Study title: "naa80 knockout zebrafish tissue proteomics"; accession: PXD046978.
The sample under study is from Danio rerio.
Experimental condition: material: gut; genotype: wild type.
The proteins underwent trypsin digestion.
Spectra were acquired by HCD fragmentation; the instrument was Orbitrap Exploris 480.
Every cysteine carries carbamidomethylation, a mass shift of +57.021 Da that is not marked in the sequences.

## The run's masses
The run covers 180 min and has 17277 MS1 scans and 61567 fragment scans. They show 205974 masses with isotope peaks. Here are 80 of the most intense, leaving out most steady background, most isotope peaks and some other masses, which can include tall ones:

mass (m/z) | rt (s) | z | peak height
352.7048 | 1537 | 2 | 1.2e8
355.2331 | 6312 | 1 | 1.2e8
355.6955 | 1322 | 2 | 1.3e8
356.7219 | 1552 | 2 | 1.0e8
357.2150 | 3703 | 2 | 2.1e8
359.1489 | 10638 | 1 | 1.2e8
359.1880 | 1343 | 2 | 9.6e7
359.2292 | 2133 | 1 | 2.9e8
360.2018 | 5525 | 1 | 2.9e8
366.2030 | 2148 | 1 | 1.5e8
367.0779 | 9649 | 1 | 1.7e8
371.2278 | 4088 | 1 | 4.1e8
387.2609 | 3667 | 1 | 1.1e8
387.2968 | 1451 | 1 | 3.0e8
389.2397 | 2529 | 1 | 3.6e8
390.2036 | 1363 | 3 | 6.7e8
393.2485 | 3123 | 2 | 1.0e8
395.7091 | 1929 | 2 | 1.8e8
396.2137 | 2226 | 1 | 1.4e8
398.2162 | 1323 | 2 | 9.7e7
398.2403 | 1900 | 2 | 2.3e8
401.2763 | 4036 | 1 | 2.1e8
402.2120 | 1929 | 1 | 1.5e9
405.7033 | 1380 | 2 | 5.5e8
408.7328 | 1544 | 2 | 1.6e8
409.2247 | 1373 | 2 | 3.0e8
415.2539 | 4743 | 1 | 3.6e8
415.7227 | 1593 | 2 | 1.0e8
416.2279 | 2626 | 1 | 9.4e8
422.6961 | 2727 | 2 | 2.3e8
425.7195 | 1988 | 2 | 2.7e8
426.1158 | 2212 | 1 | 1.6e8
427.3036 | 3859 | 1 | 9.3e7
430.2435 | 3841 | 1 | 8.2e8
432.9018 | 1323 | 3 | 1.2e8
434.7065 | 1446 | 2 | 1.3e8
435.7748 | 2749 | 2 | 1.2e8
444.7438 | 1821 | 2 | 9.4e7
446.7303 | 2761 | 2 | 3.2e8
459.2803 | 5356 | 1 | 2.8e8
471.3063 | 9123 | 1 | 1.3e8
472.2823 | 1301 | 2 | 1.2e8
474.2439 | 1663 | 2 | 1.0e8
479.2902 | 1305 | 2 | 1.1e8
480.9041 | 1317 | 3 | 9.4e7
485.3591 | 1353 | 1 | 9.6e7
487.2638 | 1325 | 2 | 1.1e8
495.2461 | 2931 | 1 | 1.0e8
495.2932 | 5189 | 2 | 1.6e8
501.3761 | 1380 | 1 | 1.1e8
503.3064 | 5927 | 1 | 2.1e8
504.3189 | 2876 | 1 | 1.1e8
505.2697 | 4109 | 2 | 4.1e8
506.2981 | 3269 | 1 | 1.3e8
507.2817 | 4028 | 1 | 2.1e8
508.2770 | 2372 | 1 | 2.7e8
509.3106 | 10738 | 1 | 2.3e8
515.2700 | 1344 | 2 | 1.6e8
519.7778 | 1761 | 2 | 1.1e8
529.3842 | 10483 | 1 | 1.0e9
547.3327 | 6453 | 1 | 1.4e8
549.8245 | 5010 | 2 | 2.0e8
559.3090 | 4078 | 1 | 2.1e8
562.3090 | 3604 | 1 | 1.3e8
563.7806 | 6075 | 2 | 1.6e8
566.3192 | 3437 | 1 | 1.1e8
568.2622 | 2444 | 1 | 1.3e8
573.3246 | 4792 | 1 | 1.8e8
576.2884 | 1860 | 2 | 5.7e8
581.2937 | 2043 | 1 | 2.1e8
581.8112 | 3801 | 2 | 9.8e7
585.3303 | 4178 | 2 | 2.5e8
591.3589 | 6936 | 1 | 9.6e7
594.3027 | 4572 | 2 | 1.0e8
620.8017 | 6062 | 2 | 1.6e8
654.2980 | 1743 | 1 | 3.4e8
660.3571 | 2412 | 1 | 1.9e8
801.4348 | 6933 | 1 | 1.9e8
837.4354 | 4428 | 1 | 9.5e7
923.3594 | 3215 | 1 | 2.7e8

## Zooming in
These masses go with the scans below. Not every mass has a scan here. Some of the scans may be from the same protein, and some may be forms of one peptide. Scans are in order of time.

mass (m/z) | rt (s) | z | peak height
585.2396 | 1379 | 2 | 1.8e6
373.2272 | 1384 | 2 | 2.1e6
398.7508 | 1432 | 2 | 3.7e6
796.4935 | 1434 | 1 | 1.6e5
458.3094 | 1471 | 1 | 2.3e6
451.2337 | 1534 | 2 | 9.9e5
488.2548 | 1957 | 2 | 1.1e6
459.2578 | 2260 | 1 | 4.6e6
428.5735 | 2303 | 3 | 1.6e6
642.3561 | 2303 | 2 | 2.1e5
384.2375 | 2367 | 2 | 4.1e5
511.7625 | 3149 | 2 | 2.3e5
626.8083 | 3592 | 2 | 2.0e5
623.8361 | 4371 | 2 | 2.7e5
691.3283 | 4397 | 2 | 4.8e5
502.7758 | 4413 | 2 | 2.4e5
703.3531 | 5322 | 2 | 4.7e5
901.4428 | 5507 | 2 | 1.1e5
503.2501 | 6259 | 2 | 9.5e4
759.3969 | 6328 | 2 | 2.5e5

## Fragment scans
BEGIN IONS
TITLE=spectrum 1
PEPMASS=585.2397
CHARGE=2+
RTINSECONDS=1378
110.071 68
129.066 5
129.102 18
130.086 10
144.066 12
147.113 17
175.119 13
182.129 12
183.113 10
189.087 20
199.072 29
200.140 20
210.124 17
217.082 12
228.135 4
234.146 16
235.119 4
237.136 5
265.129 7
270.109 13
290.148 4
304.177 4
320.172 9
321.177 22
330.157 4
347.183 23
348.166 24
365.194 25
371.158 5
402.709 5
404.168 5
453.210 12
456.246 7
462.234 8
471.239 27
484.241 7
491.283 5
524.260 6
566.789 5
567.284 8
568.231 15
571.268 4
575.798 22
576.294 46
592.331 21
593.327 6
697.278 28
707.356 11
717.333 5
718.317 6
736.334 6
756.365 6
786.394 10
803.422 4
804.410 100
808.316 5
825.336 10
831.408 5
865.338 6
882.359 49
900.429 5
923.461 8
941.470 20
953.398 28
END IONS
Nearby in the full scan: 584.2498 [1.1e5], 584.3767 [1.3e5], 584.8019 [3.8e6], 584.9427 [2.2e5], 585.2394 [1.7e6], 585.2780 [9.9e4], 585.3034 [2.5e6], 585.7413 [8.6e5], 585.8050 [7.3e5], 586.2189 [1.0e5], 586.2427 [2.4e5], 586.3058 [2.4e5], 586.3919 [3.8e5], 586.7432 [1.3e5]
Best candidate: DTAGQEDYDR (confident, 99%)
From: Rho-related GTP-binding protein RhoA-A (rhoaa, Q6NUX8) (or a close relative)
Annotation: [(882.359, "y(7)"), (199.072, "b(2)-H2O"), (953.398, "y(8)"), (697.278, "y(5)"), (189.087, "a(2)"), (568.231, "y(4)"), (270.109, "b(3)-H2O"), (175.119, "y(1)"), (453.210, "y(3)"), (217.082, "b(2)"), (825.336, "y(6)"), (865.338, "y(7)-NH3"), (808.316, "y(6)-NH3"), (404.168, "y(6)-H2O++"), (290.148, "y(2)")]

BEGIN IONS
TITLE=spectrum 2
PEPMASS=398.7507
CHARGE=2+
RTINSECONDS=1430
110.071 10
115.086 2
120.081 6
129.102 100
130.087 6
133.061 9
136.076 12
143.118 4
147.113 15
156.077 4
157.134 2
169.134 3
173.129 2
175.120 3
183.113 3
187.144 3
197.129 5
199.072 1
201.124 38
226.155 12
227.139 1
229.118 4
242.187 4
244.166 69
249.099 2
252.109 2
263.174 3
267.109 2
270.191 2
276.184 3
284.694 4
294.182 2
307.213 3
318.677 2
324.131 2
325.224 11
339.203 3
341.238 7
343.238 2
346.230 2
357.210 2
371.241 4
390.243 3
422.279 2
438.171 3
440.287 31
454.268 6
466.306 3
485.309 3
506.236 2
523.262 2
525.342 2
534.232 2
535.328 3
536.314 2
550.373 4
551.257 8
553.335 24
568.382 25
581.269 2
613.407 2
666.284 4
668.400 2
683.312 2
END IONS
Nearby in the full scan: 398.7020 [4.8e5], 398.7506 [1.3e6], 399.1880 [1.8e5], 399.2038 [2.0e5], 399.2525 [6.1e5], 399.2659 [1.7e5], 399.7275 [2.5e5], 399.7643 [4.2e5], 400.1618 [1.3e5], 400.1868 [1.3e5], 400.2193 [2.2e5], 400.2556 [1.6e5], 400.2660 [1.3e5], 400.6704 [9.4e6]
Best candidate: DLKPVPK (confident, 99%)
From: Macrophage-capping protein (scinlb, A5PMZ3)
Annotation: [(129.102, "y(1)-H2O"), (244.166, "y(2)"), (201.124, "a(2)"), (440.287, "y(4)"), (568.382, "y(5)"), (553.335, "b(5)"), (147.113, "y(1)"), (226.155, "y(2)-H2O"), (325.224, "y(3)-H2O"), (341.238, "y(6)++"), (130.087, "y(1)-NH3"), (454.268, "b(4)"), (197.129, "internal PV"), (242.187, "internal LK"), (229.118, "b(2)"), (284.694, "y(5)++"), (339.203, "b(3)-H2O"), (535.328, "b(5)-H2O"), (169.134, "internal PV-CO"), (276.184, "y(5)-NH3++"), (343.238, "y(3)"), (525.342, "a(5)"), (357.210, "b(3)"), (422.279, "y(4)-H2O"), (536.314, "b(5)-NH3"), (294.182, "internal PVP"), (227.139, "y(2)-NH3")]

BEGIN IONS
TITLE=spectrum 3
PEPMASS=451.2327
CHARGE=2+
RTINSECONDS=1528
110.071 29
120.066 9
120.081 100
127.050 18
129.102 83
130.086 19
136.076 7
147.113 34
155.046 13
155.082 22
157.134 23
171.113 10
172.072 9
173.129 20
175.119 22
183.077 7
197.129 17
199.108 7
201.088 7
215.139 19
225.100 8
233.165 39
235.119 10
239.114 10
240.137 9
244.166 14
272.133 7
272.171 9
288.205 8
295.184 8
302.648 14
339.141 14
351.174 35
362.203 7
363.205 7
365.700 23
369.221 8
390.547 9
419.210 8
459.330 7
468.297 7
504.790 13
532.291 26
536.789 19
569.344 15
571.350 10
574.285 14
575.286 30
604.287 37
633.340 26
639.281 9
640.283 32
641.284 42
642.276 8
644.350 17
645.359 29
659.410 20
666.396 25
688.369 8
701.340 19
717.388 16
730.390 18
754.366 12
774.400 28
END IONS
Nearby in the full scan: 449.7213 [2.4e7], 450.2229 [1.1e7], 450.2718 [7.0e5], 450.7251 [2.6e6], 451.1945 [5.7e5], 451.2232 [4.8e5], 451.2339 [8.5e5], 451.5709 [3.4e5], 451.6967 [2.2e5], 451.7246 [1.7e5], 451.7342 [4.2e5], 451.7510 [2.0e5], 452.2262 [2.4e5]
Best candidate: GNPTIM(ox)PR (probable, 90%)
From: Peroxisomal N(1)-acetyl-spermine/spermidine oxidase (paox, B8JJQ4)
Annotation: [(633.340, "y(5)"), (532.291, "y(4)"), (666.396, "y(6)-CH4SO"), (365.700, "y(6)++"), (175.119, "y(1)"), (730.390, "y(6)"), (569.344, "y(5)-CH4SO"), (155.046, "b(2)-NH3"), (172.072, "b(2)"), (272.171, "y(2)"), (419.210, "y(3)")]

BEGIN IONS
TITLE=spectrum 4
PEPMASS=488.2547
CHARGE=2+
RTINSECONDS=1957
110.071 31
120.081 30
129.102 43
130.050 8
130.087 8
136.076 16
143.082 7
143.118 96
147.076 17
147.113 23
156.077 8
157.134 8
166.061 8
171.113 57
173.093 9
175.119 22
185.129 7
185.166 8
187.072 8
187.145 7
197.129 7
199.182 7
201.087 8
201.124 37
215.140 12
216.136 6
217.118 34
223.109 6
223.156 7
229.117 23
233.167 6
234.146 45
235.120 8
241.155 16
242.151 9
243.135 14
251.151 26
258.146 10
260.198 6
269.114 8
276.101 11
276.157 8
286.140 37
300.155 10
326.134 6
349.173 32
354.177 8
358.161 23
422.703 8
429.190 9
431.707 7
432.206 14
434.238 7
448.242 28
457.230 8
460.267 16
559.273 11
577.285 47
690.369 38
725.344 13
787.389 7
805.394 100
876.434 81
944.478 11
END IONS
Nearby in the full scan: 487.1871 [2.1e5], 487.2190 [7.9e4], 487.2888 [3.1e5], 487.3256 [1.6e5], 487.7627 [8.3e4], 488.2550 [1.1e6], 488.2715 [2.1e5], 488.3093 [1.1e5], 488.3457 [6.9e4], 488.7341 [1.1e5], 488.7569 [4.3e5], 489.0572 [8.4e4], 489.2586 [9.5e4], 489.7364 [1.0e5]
Best candidate: VADIEVDSK (confident, 99%)
From: Rho-related GTP-binding protein RhoA-A (rhoaa, Q6NUX8) (or a close relative)
Annotation: [(805.394, "y(7)"), (143.118, "a(2)"), (876.434, "y(8)"), (171.113, "b(2)"), (577.285, "y(5)"), (234.146, "y(2)"), (129.102, "y(1)-H2O"), (690.369, "y(6)"), (286.140, "b(3)"), (201.124, "internal DI-CO"), (217.118, "y(2)-NH3"), (349.173, "y(3)"), (448.242, "y(4)"), (147.113, "y(1)"), (358.161, "internal DIE"), (229.117, "internal DI"), (243.135, "internal IE"), (215.140, "internal IE-CO"), (559.273, "y(5)-H2O"), (300.155, "internal ADI"), (258.146, "a(3)"), (130.087, "y(1)-NH3"), (457.230, "internal DIEV"), (187.072, "internal AD"), (787.389, "y(7)-H2O"), (216.136, "y(2)-H2O")]

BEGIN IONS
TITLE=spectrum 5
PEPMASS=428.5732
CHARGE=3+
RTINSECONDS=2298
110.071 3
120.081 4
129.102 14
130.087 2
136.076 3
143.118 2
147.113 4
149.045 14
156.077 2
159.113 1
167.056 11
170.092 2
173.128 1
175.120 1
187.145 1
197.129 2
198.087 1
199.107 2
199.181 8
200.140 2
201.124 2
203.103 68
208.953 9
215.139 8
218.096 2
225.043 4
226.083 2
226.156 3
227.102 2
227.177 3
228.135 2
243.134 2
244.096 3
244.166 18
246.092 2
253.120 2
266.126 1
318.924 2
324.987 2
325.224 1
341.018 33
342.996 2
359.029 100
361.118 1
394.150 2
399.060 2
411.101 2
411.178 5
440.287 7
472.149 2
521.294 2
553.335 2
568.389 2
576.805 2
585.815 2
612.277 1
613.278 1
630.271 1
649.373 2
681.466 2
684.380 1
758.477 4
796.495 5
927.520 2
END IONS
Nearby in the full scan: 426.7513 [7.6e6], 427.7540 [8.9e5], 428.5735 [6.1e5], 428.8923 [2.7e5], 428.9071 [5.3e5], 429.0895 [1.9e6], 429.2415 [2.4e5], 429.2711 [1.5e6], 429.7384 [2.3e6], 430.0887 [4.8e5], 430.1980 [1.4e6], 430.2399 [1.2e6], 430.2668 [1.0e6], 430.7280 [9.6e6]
Compared with scan 2, the neutral mass is about 487.21 Da heavier. Shared peaks include scan 2's y(1), y(2), y(4) and y(5).
Best candidate: IENMDLKPVPK (probable, 90%)
From: Macrophage-capping protein (scinlb, A5PMZ3)
Annotation: [(244.166, "y(2)"), (129.102, "y(1)-H2O"), (215.139, "a(2)"), (440.287, "y(4)"), (796.495, "y(7)"), (147.113, "y(1)"), (226.156, "y(2)-H2O"), (568.389, "y(5)"), (130.087, "y(1)-NH3"), (243.134, "b(2)"), (576.805, "y(10)-H2O++"), (681.466, "y(6)"), (521.294, "y(9)++"), (585.815, "y(10)++"), (325.224, "y(3)-H2O")]

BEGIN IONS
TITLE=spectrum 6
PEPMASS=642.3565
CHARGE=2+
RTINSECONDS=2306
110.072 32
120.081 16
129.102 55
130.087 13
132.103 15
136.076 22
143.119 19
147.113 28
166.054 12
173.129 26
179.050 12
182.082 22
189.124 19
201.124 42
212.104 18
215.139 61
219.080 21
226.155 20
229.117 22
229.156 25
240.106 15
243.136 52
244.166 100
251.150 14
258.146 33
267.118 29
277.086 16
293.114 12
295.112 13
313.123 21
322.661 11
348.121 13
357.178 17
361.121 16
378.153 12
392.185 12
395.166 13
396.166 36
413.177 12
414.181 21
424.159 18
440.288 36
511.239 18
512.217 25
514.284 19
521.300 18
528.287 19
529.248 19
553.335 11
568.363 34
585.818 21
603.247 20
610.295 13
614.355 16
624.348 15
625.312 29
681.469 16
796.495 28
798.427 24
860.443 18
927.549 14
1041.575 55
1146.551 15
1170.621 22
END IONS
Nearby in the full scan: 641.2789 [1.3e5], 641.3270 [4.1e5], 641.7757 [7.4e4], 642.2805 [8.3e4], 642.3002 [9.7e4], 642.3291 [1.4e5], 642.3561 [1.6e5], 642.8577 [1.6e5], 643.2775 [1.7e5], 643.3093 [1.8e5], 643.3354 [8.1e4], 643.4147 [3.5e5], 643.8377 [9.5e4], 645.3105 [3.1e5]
Same neutral mass as scan 5, in a different charge state and at about the same time. Recurring here: scan 5's b(2), y(1), y(2), y(4), y(6), y(7), y(9)++ and y(10)++.
Best candidate: IENMDLKPVPK (confident, 99%)
From: Macrophage-capping protein (scinlb, A5PMZ3)
Annotation: [(244.166, "y(2)"), (215.139, "a(2)"), (1041.575, "y(9)"), (129.102, "y(1)-H2O"), (243.136, "b(2)"), (440.288, "y(4)"), (796.495, "y(7)"), (147.113, "y(1)"), (1170.621, "y(10)"), (585.818, "y(10)++"), (226.155, "y(2)-H2O"), (603.247, "b(5)"), (521.300, "y(9)++"), (357.178, "b(3)"), (681.469, "y(6)"), (361.121, "internal NMD"), (927.549, "y(8)"), (130.087, "y(1)-NH3")]

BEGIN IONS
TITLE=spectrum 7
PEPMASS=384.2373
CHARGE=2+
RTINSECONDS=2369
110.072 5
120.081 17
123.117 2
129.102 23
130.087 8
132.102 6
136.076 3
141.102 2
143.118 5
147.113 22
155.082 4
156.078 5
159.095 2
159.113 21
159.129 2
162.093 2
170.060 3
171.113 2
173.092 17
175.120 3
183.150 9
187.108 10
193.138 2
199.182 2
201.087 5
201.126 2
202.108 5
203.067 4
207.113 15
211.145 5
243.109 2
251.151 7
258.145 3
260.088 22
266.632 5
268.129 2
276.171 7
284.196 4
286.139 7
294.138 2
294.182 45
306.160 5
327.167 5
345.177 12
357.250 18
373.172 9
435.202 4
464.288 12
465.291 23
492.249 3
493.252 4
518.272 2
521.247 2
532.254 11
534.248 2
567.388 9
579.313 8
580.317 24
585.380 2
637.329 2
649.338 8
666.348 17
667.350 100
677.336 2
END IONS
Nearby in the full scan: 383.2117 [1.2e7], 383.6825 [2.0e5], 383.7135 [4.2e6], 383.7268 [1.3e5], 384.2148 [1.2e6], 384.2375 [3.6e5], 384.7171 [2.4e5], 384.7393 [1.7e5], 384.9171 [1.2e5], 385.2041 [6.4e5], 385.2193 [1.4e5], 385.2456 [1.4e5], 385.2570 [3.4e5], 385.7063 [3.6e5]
Best candidate: not identified

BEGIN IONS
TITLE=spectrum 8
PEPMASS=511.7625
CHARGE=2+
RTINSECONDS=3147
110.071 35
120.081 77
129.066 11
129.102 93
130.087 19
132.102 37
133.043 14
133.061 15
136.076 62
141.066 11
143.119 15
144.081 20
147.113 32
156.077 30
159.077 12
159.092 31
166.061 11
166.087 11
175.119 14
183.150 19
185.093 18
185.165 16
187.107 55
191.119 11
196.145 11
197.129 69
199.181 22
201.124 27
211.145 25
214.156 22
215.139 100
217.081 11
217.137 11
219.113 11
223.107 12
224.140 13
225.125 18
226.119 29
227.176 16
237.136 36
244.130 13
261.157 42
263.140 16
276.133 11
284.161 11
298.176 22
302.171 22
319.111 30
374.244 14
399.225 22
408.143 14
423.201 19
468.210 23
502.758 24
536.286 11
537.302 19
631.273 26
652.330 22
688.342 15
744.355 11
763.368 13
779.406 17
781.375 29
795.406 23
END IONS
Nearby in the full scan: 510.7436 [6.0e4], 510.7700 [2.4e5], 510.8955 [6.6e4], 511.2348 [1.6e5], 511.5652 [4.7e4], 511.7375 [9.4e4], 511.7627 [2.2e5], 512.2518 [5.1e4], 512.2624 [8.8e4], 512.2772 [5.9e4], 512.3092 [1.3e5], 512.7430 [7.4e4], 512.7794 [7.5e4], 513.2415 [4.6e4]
Best candidate: QLEDYLNK (confident, 98%)
From: Phospholipase (pld1a, B0V1J1)
Annotation: [(129.102, "y(1)-H2O"), (136.076, "Imm-Y"), (261.157, "y(2)"), (147.113, "y(1)"), (781.375, "y(6)"), (631.273, "b(5)-H2O"), (502.758, "precursor-H2O++"), (468.210, "b(4)-H2O"), (652.330, "y(5)"), (214.156, "a(2)"), (537.302, "y(4)"), (130.087, "y(1)-NH3"), (225.125, "b(2)-NH3"), (374.244, "y(3)"), (408.143, "internal EDY"), (244.130, "y(2)-NH3"), (224.140, "b(2)-H2O"), (763.368, "y(6)-H2O"), (744.355, "b(6)-H2O")]

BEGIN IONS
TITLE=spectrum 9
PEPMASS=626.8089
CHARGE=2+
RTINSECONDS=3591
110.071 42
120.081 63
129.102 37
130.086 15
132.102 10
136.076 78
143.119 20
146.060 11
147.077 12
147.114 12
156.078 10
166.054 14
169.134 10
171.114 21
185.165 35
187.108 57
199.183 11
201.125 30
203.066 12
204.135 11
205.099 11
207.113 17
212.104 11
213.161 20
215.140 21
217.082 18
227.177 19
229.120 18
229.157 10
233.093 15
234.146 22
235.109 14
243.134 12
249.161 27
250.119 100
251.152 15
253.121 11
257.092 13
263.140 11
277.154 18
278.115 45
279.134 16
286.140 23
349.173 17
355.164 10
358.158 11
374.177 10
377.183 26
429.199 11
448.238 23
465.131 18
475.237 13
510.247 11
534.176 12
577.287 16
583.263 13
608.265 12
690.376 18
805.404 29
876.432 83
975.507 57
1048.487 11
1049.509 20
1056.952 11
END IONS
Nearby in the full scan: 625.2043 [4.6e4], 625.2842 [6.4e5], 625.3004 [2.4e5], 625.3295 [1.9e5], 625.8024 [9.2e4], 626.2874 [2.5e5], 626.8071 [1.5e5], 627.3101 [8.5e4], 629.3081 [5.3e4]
Relative to scan 4, the neutral mass is about 277.11 Da heavier. Shared peaks include that scan's y(1), y(2), y(3), y(4), y(5), y(6), y(7) and y(8).
Best candidate: NYVADIEVDSK (confident, 99%)
From: Rho-related GTP-binding protein RhoA-A (rhoaa, Q6NUX8) (or a close relative)
Annotation: [(250.119, "a(2)"), (876.432, "y(8)"), (136.076, "Imm-Y"), (975.507, "y(9)"), (278.115, "b(2)"), (129.102, "y(1)-H2O"), (805.404, "y(7)"), (377.183, "b(3)"), (448.238, "y(4)"), (286.140, "internal VAD"), (234.146, "y(2)"), (690.376, "y(6)"), (349.173, "y(3)"), (577.287, "y(5)"), (130.086, "y(1)-NH3"), (147.114, "y(1)"), (429.199, "internal ADIE")]

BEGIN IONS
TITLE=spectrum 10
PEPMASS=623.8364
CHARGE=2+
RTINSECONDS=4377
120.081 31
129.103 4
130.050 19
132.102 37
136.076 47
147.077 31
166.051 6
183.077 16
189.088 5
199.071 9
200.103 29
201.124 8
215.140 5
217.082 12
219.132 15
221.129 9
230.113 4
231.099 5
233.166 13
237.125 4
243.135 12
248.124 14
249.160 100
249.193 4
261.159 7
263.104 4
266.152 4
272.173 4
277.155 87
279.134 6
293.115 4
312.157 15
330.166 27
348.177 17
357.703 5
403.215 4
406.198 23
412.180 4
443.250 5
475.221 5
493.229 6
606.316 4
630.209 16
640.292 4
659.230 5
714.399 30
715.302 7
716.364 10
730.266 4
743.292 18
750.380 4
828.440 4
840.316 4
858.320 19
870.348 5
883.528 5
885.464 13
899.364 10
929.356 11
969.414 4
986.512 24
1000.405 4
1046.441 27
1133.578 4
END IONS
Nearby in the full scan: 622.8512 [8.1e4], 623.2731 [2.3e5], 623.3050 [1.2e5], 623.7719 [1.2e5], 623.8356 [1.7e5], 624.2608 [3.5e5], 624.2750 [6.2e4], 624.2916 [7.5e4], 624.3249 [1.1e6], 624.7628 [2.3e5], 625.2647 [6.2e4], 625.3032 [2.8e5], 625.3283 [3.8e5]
Best candidate: IFTGNPTIMPR (confident, 99%)
From: Peroxisomal N(1)-acetyl-spermine/spermidine oxidase (paox, B8JJQ4)
Annotation: [(120.081, "Imm-F"), (714.399, "y(6)"), (986.512, "y(9)"), (233.166, "a(2)"), (885.464, "y(8)"), (261.159, "b(2)"), (357.703, "y(6)++"), (828.440, "y(7)"), (1133.578, "y(10)"), (403.215, "y(3)"), (272.173, "y(2)")]

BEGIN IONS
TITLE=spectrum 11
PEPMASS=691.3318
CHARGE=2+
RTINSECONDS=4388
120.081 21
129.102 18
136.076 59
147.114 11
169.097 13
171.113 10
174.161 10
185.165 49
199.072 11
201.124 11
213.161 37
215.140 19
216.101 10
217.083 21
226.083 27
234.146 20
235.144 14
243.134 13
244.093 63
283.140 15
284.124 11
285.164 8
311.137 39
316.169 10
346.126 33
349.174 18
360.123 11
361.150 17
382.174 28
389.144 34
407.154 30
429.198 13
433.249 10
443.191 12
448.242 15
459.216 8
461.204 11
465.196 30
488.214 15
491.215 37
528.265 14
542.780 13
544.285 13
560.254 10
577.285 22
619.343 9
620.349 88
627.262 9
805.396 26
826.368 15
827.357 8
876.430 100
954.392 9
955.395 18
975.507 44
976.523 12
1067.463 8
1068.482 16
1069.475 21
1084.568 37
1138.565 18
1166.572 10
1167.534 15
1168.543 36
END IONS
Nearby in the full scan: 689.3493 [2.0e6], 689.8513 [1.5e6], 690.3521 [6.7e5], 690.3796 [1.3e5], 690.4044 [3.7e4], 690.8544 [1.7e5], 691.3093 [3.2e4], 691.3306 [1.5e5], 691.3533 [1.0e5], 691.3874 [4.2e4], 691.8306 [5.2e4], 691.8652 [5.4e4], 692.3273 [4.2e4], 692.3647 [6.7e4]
Compared with scan 9, the neutral mass is about 129.05 Da heavier. Recurring here: scan 9's y(1), y(2), y(3), y(4), y(5), y(7), y(8) and y(9). Shifted by that mass: that scan's b(2) to 407.154 (b(3) here).
Best candidate: ENYVADIEVDSK (confident, 99%)
From: Rho-related GTP-binding protein RhoA-A (rhoaa, Q6NUX8) (or a close relative)
Annotation: [(876.430, "y(8)"), (244.093, "b(2)"), (136.076, "Imm-Y"), (975.507, "y(9)"), (389.144, "b(3)-H2O"), (407.154, "b(3)"), (226.083, "b(2)-H2O"), (805.396, "y(7)"), (577.285, "y(5)"), (234.146, "y(2)"), (1138.565, "y(10)"), (349.174, "y(3)"), (129.102, "y(1)-H2O"), (448.242, "y(4)"), (488.214, "b(4)-H2O"), (429.198, "internal ADIE"), (147.114, "y(1)"), (216.101, "a(2)"), (560.254, "y(5)-NH3")]

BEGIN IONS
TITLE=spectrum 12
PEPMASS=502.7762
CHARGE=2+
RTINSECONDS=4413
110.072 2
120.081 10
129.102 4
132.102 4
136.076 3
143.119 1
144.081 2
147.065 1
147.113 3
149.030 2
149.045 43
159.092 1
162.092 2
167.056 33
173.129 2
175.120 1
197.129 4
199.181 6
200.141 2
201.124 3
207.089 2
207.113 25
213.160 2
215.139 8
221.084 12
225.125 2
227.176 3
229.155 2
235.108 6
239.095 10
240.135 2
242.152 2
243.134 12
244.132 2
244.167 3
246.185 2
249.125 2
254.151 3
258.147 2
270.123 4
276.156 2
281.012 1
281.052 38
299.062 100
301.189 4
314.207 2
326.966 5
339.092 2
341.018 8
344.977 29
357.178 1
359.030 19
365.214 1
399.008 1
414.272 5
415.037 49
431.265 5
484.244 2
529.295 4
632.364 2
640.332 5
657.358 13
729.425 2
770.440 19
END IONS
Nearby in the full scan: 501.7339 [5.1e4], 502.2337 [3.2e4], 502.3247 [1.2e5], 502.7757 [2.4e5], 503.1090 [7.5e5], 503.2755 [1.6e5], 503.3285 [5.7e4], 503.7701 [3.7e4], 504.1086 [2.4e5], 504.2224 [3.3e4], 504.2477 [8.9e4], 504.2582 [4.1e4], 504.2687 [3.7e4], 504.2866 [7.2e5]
Best candidate: SFIQDLGPK (confident, 98%)
From: Phospholipase (pld1a, B0V1J1)
Annotation: [(207.113, "a(2)"), (770.440, "y(7)"), (657.358, "y(6)"), (120.081, "Imm-F"), (235.108, "b(2)"), (414.272, "y(4)"), (640.332, "y(6)-NH3"), (301.189, "y(3)"), (129.102, "y(1)-H2O"), (529.295, "y(5)"), (244.167, "y(2)"), (147.113, "y(1)")]

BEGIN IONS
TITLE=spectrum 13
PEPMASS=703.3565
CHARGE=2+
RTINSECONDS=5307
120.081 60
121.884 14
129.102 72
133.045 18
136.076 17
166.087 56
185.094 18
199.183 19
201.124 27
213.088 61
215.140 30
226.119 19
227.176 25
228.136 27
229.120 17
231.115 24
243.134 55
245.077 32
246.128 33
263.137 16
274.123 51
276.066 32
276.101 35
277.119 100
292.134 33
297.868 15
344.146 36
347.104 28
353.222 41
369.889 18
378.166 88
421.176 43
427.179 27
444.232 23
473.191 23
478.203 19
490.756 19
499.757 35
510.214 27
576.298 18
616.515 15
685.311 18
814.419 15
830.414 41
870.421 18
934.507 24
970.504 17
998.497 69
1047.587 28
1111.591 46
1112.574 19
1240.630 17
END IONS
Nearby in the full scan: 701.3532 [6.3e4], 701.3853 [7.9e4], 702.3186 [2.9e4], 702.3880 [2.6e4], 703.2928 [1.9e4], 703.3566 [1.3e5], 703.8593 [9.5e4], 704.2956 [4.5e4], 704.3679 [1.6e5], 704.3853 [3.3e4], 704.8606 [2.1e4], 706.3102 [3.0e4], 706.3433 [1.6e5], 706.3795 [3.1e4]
Best candidate: KLGPETM(ox)GPALEF (likely, 65%)
From: Peroxisomal N(1)-acetyl-spermine/spermidine oxidase (paox, B8JJQ4), if the peptide is right
Annotation: [(277.119, "y(2)-H2O"), (998.497, "b(10)"), (120.081, "Imm-F"), (166.087, "y(1)"), (1111.591, "b(11)"), (830.414, "b(8)"), (499.757, "b(10)++"), (1047.587, "b(11)-CH4SO"), (934.507, "b(10)-CH4SO"), (226.119, "internal GPA"), (490.756, "b(10)-H2O++"), (576.298, "y(5)"), (1240.630, "b(12)"), (970.504, "a(10)")]

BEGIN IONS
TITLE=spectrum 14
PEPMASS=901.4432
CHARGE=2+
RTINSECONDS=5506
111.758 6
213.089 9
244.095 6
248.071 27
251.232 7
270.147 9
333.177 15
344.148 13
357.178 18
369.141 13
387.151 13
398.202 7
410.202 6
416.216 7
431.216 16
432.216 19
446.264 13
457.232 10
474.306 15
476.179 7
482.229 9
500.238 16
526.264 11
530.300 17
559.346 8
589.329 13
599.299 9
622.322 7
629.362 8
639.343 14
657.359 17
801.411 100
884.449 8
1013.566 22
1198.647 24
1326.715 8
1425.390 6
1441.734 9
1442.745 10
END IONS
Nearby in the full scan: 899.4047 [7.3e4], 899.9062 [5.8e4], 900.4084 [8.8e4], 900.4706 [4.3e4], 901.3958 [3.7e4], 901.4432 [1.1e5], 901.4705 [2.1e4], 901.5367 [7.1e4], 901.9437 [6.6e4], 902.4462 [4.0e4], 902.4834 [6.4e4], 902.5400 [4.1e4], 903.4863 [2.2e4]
Best candidate: SCIDQGQLVPDDVISR (confident, 99%)
From: GTP:AMP phosphotransferase AK3, mitochondrial (ak3, F1R4S7)
Annotation: [(801.411, "y(7)"), (248.071, "b(2)"), (1198.647, "y(11)"), (1013.566, "y(9)"), (357.178, "internal IDQ"), (474.306, "y(4)"), (589.329, "y(5)"), (1442.745, "y(13) iso1"), (1441.734, "y(13)"), (213.089, "internal PD"), (1326.715, "y(12)"), (476.179, "b(4)"), (244.095, "internal DQ")]

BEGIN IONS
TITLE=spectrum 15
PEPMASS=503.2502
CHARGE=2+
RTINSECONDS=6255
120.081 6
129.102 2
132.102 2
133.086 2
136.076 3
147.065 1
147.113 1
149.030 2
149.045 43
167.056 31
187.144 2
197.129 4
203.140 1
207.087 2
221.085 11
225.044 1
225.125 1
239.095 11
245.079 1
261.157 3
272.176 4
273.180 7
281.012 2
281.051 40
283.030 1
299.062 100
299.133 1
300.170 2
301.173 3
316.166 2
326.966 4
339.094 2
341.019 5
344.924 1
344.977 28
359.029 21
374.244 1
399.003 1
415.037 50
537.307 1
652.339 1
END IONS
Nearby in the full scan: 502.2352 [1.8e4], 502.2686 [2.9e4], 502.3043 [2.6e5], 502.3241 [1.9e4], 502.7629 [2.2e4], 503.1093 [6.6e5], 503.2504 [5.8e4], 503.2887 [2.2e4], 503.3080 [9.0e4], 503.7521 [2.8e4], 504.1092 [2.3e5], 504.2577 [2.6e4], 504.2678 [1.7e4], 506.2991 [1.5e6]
Compared with scan 8, the neutral mass is about 17.02 Da lighter. Shared peaks include that scan's y(1), y(2), y(3), y(4) and y(5).
Best candidate: (pyro)-QLEDYLNK (probable, 85%)
From: Phospholipase (pld1a, B0V1J1)
Annotation: [(197.129, "a(2)"), (261.157, "y(2)"), (136.076, "Imm-Y"), (129.102, "y(1)-H2O"), (652.339, "y(5)"), (225.125, "b(2)"), (147.113, "y(1)"), (537.307, "y(4)"), (374.244, "y(3)")]

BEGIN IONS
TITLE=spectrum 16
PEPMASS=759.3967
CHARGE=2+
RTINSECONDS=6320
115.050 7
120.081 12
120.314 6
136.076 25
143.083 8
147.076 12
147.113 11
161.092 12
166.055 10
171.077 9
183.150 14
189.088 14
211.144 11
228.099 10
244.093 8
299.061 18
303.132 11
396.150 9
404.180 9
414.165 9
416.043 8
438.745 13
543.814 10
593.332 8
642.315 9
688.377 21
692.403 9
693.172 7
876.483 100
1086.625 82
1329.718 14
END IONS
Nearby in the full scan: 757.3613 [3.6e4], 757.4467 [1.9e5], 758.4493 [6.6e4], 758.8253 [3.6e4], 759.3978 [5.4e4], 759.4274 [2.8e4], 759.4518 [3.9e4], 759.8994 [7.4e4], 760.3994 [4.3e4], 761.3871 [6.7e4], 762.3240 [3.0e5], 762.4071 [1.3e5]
Best candidate: STGGEPLPSVGEFIK (confident, 99%)
From: Peroxisomal N(1)-acetyl-spermine/spermidine oxidase (paox, B8JJQ4)
Annotation: [(876.483, "y(8)"), (1086.625, "y(10)"), (183.150, "internal PL-CO"), (189.088, "b(2)"), (1329.718, "y(13)"), (438.745, "y(8)++"), (161.092, "a(2)"), (120.081, "Imm-F"), (147.113, "y(1)"), (303.132, "b(4)"), (211.144, "internal PL"), (228.099, "b(3)-H2O"), (543.814, "y(10)++"), (642.315, "b(7)"), (414.165, "b(5)-H2O"), (171.077, "b(2)-H2O"), (692.403, "y(6)"), (593.332, "y(5)"), (244.093, "internal GGE"), (115.050, "internal GG")]

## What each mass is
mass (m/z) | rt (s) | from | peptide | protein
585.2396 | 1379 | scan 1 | DTAGQEDYDR | rhoaa (or a close relative)
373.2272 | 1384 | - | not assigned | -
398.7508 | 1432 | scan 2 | DLKPVPK | scinlb
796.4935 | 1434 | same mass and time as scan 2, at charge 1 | DLKPVPK | scinlb
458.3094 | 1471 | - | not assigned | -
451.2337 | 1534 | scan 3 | GNPTIM(ox)PR | paox
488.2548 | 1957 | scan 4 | VADIEVDSK | rhoaa (or a close relative)
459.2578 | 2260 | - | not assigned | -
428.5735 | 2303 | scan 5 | IENMDLKPVPK | scinlb
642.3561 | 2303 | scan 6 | IENMDLKPVPK | scinlb
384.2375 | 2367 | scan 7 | not assigned | -
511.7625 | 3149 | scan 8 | QLEDYLNK | pld1a
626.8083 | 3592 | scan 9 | NYVADIEVDSK | rhoaa (or a close relative)
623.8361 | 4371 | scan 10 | IFTGNPTIMPR | paox
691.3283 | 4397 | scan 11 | ENYVADIEVDSK | rhoaa (or a close relative)
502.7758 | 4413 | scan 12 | SFIQDLGPK | pld1a
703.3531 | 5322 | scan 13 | KLGPETM(ox)GPALEF (uncertain) | paox, if the peptide is right
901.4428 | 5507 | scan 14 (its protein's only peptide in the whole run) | SCIDQGQLVPDDVISR | ak3 (rests on one peptide)
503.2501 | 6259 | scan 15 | (pyro)-QLEDYLNK | pld1a
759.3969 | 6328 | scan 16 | STGGEPLPSVGEFIK | paox

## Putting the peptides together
- Scans 1, 4, 9 and 11: 4 peptides of Rho-related GTP-binding protein RhoA-A (rhoaa, Q6NUX8). These scans cover residues 40-51 and 59-68 of its 193 residues. Each could also come from a close relative.
- Scans 2, 5 and 6: 2 peptides of Macrophage-capping protein (scinlb, A5PMZ3). These scans cover residues 21-31 of its 720 residues.
- Scans 3, 10 and 16: 3 peptides of Peroxisomal N(1)-acetyl-spermine/spermidine oxidase (paox, B8JJQ4). These scans cover residues 143-157 and 408-418 of its 510 residues. Scan 13 may belong here too.
- Scans 8, 12 and 15: 2 peptides of Phospholipase (pld1a, B0V1J1). These scans cover residues 177-184 and 207-215 of its 1022 residues.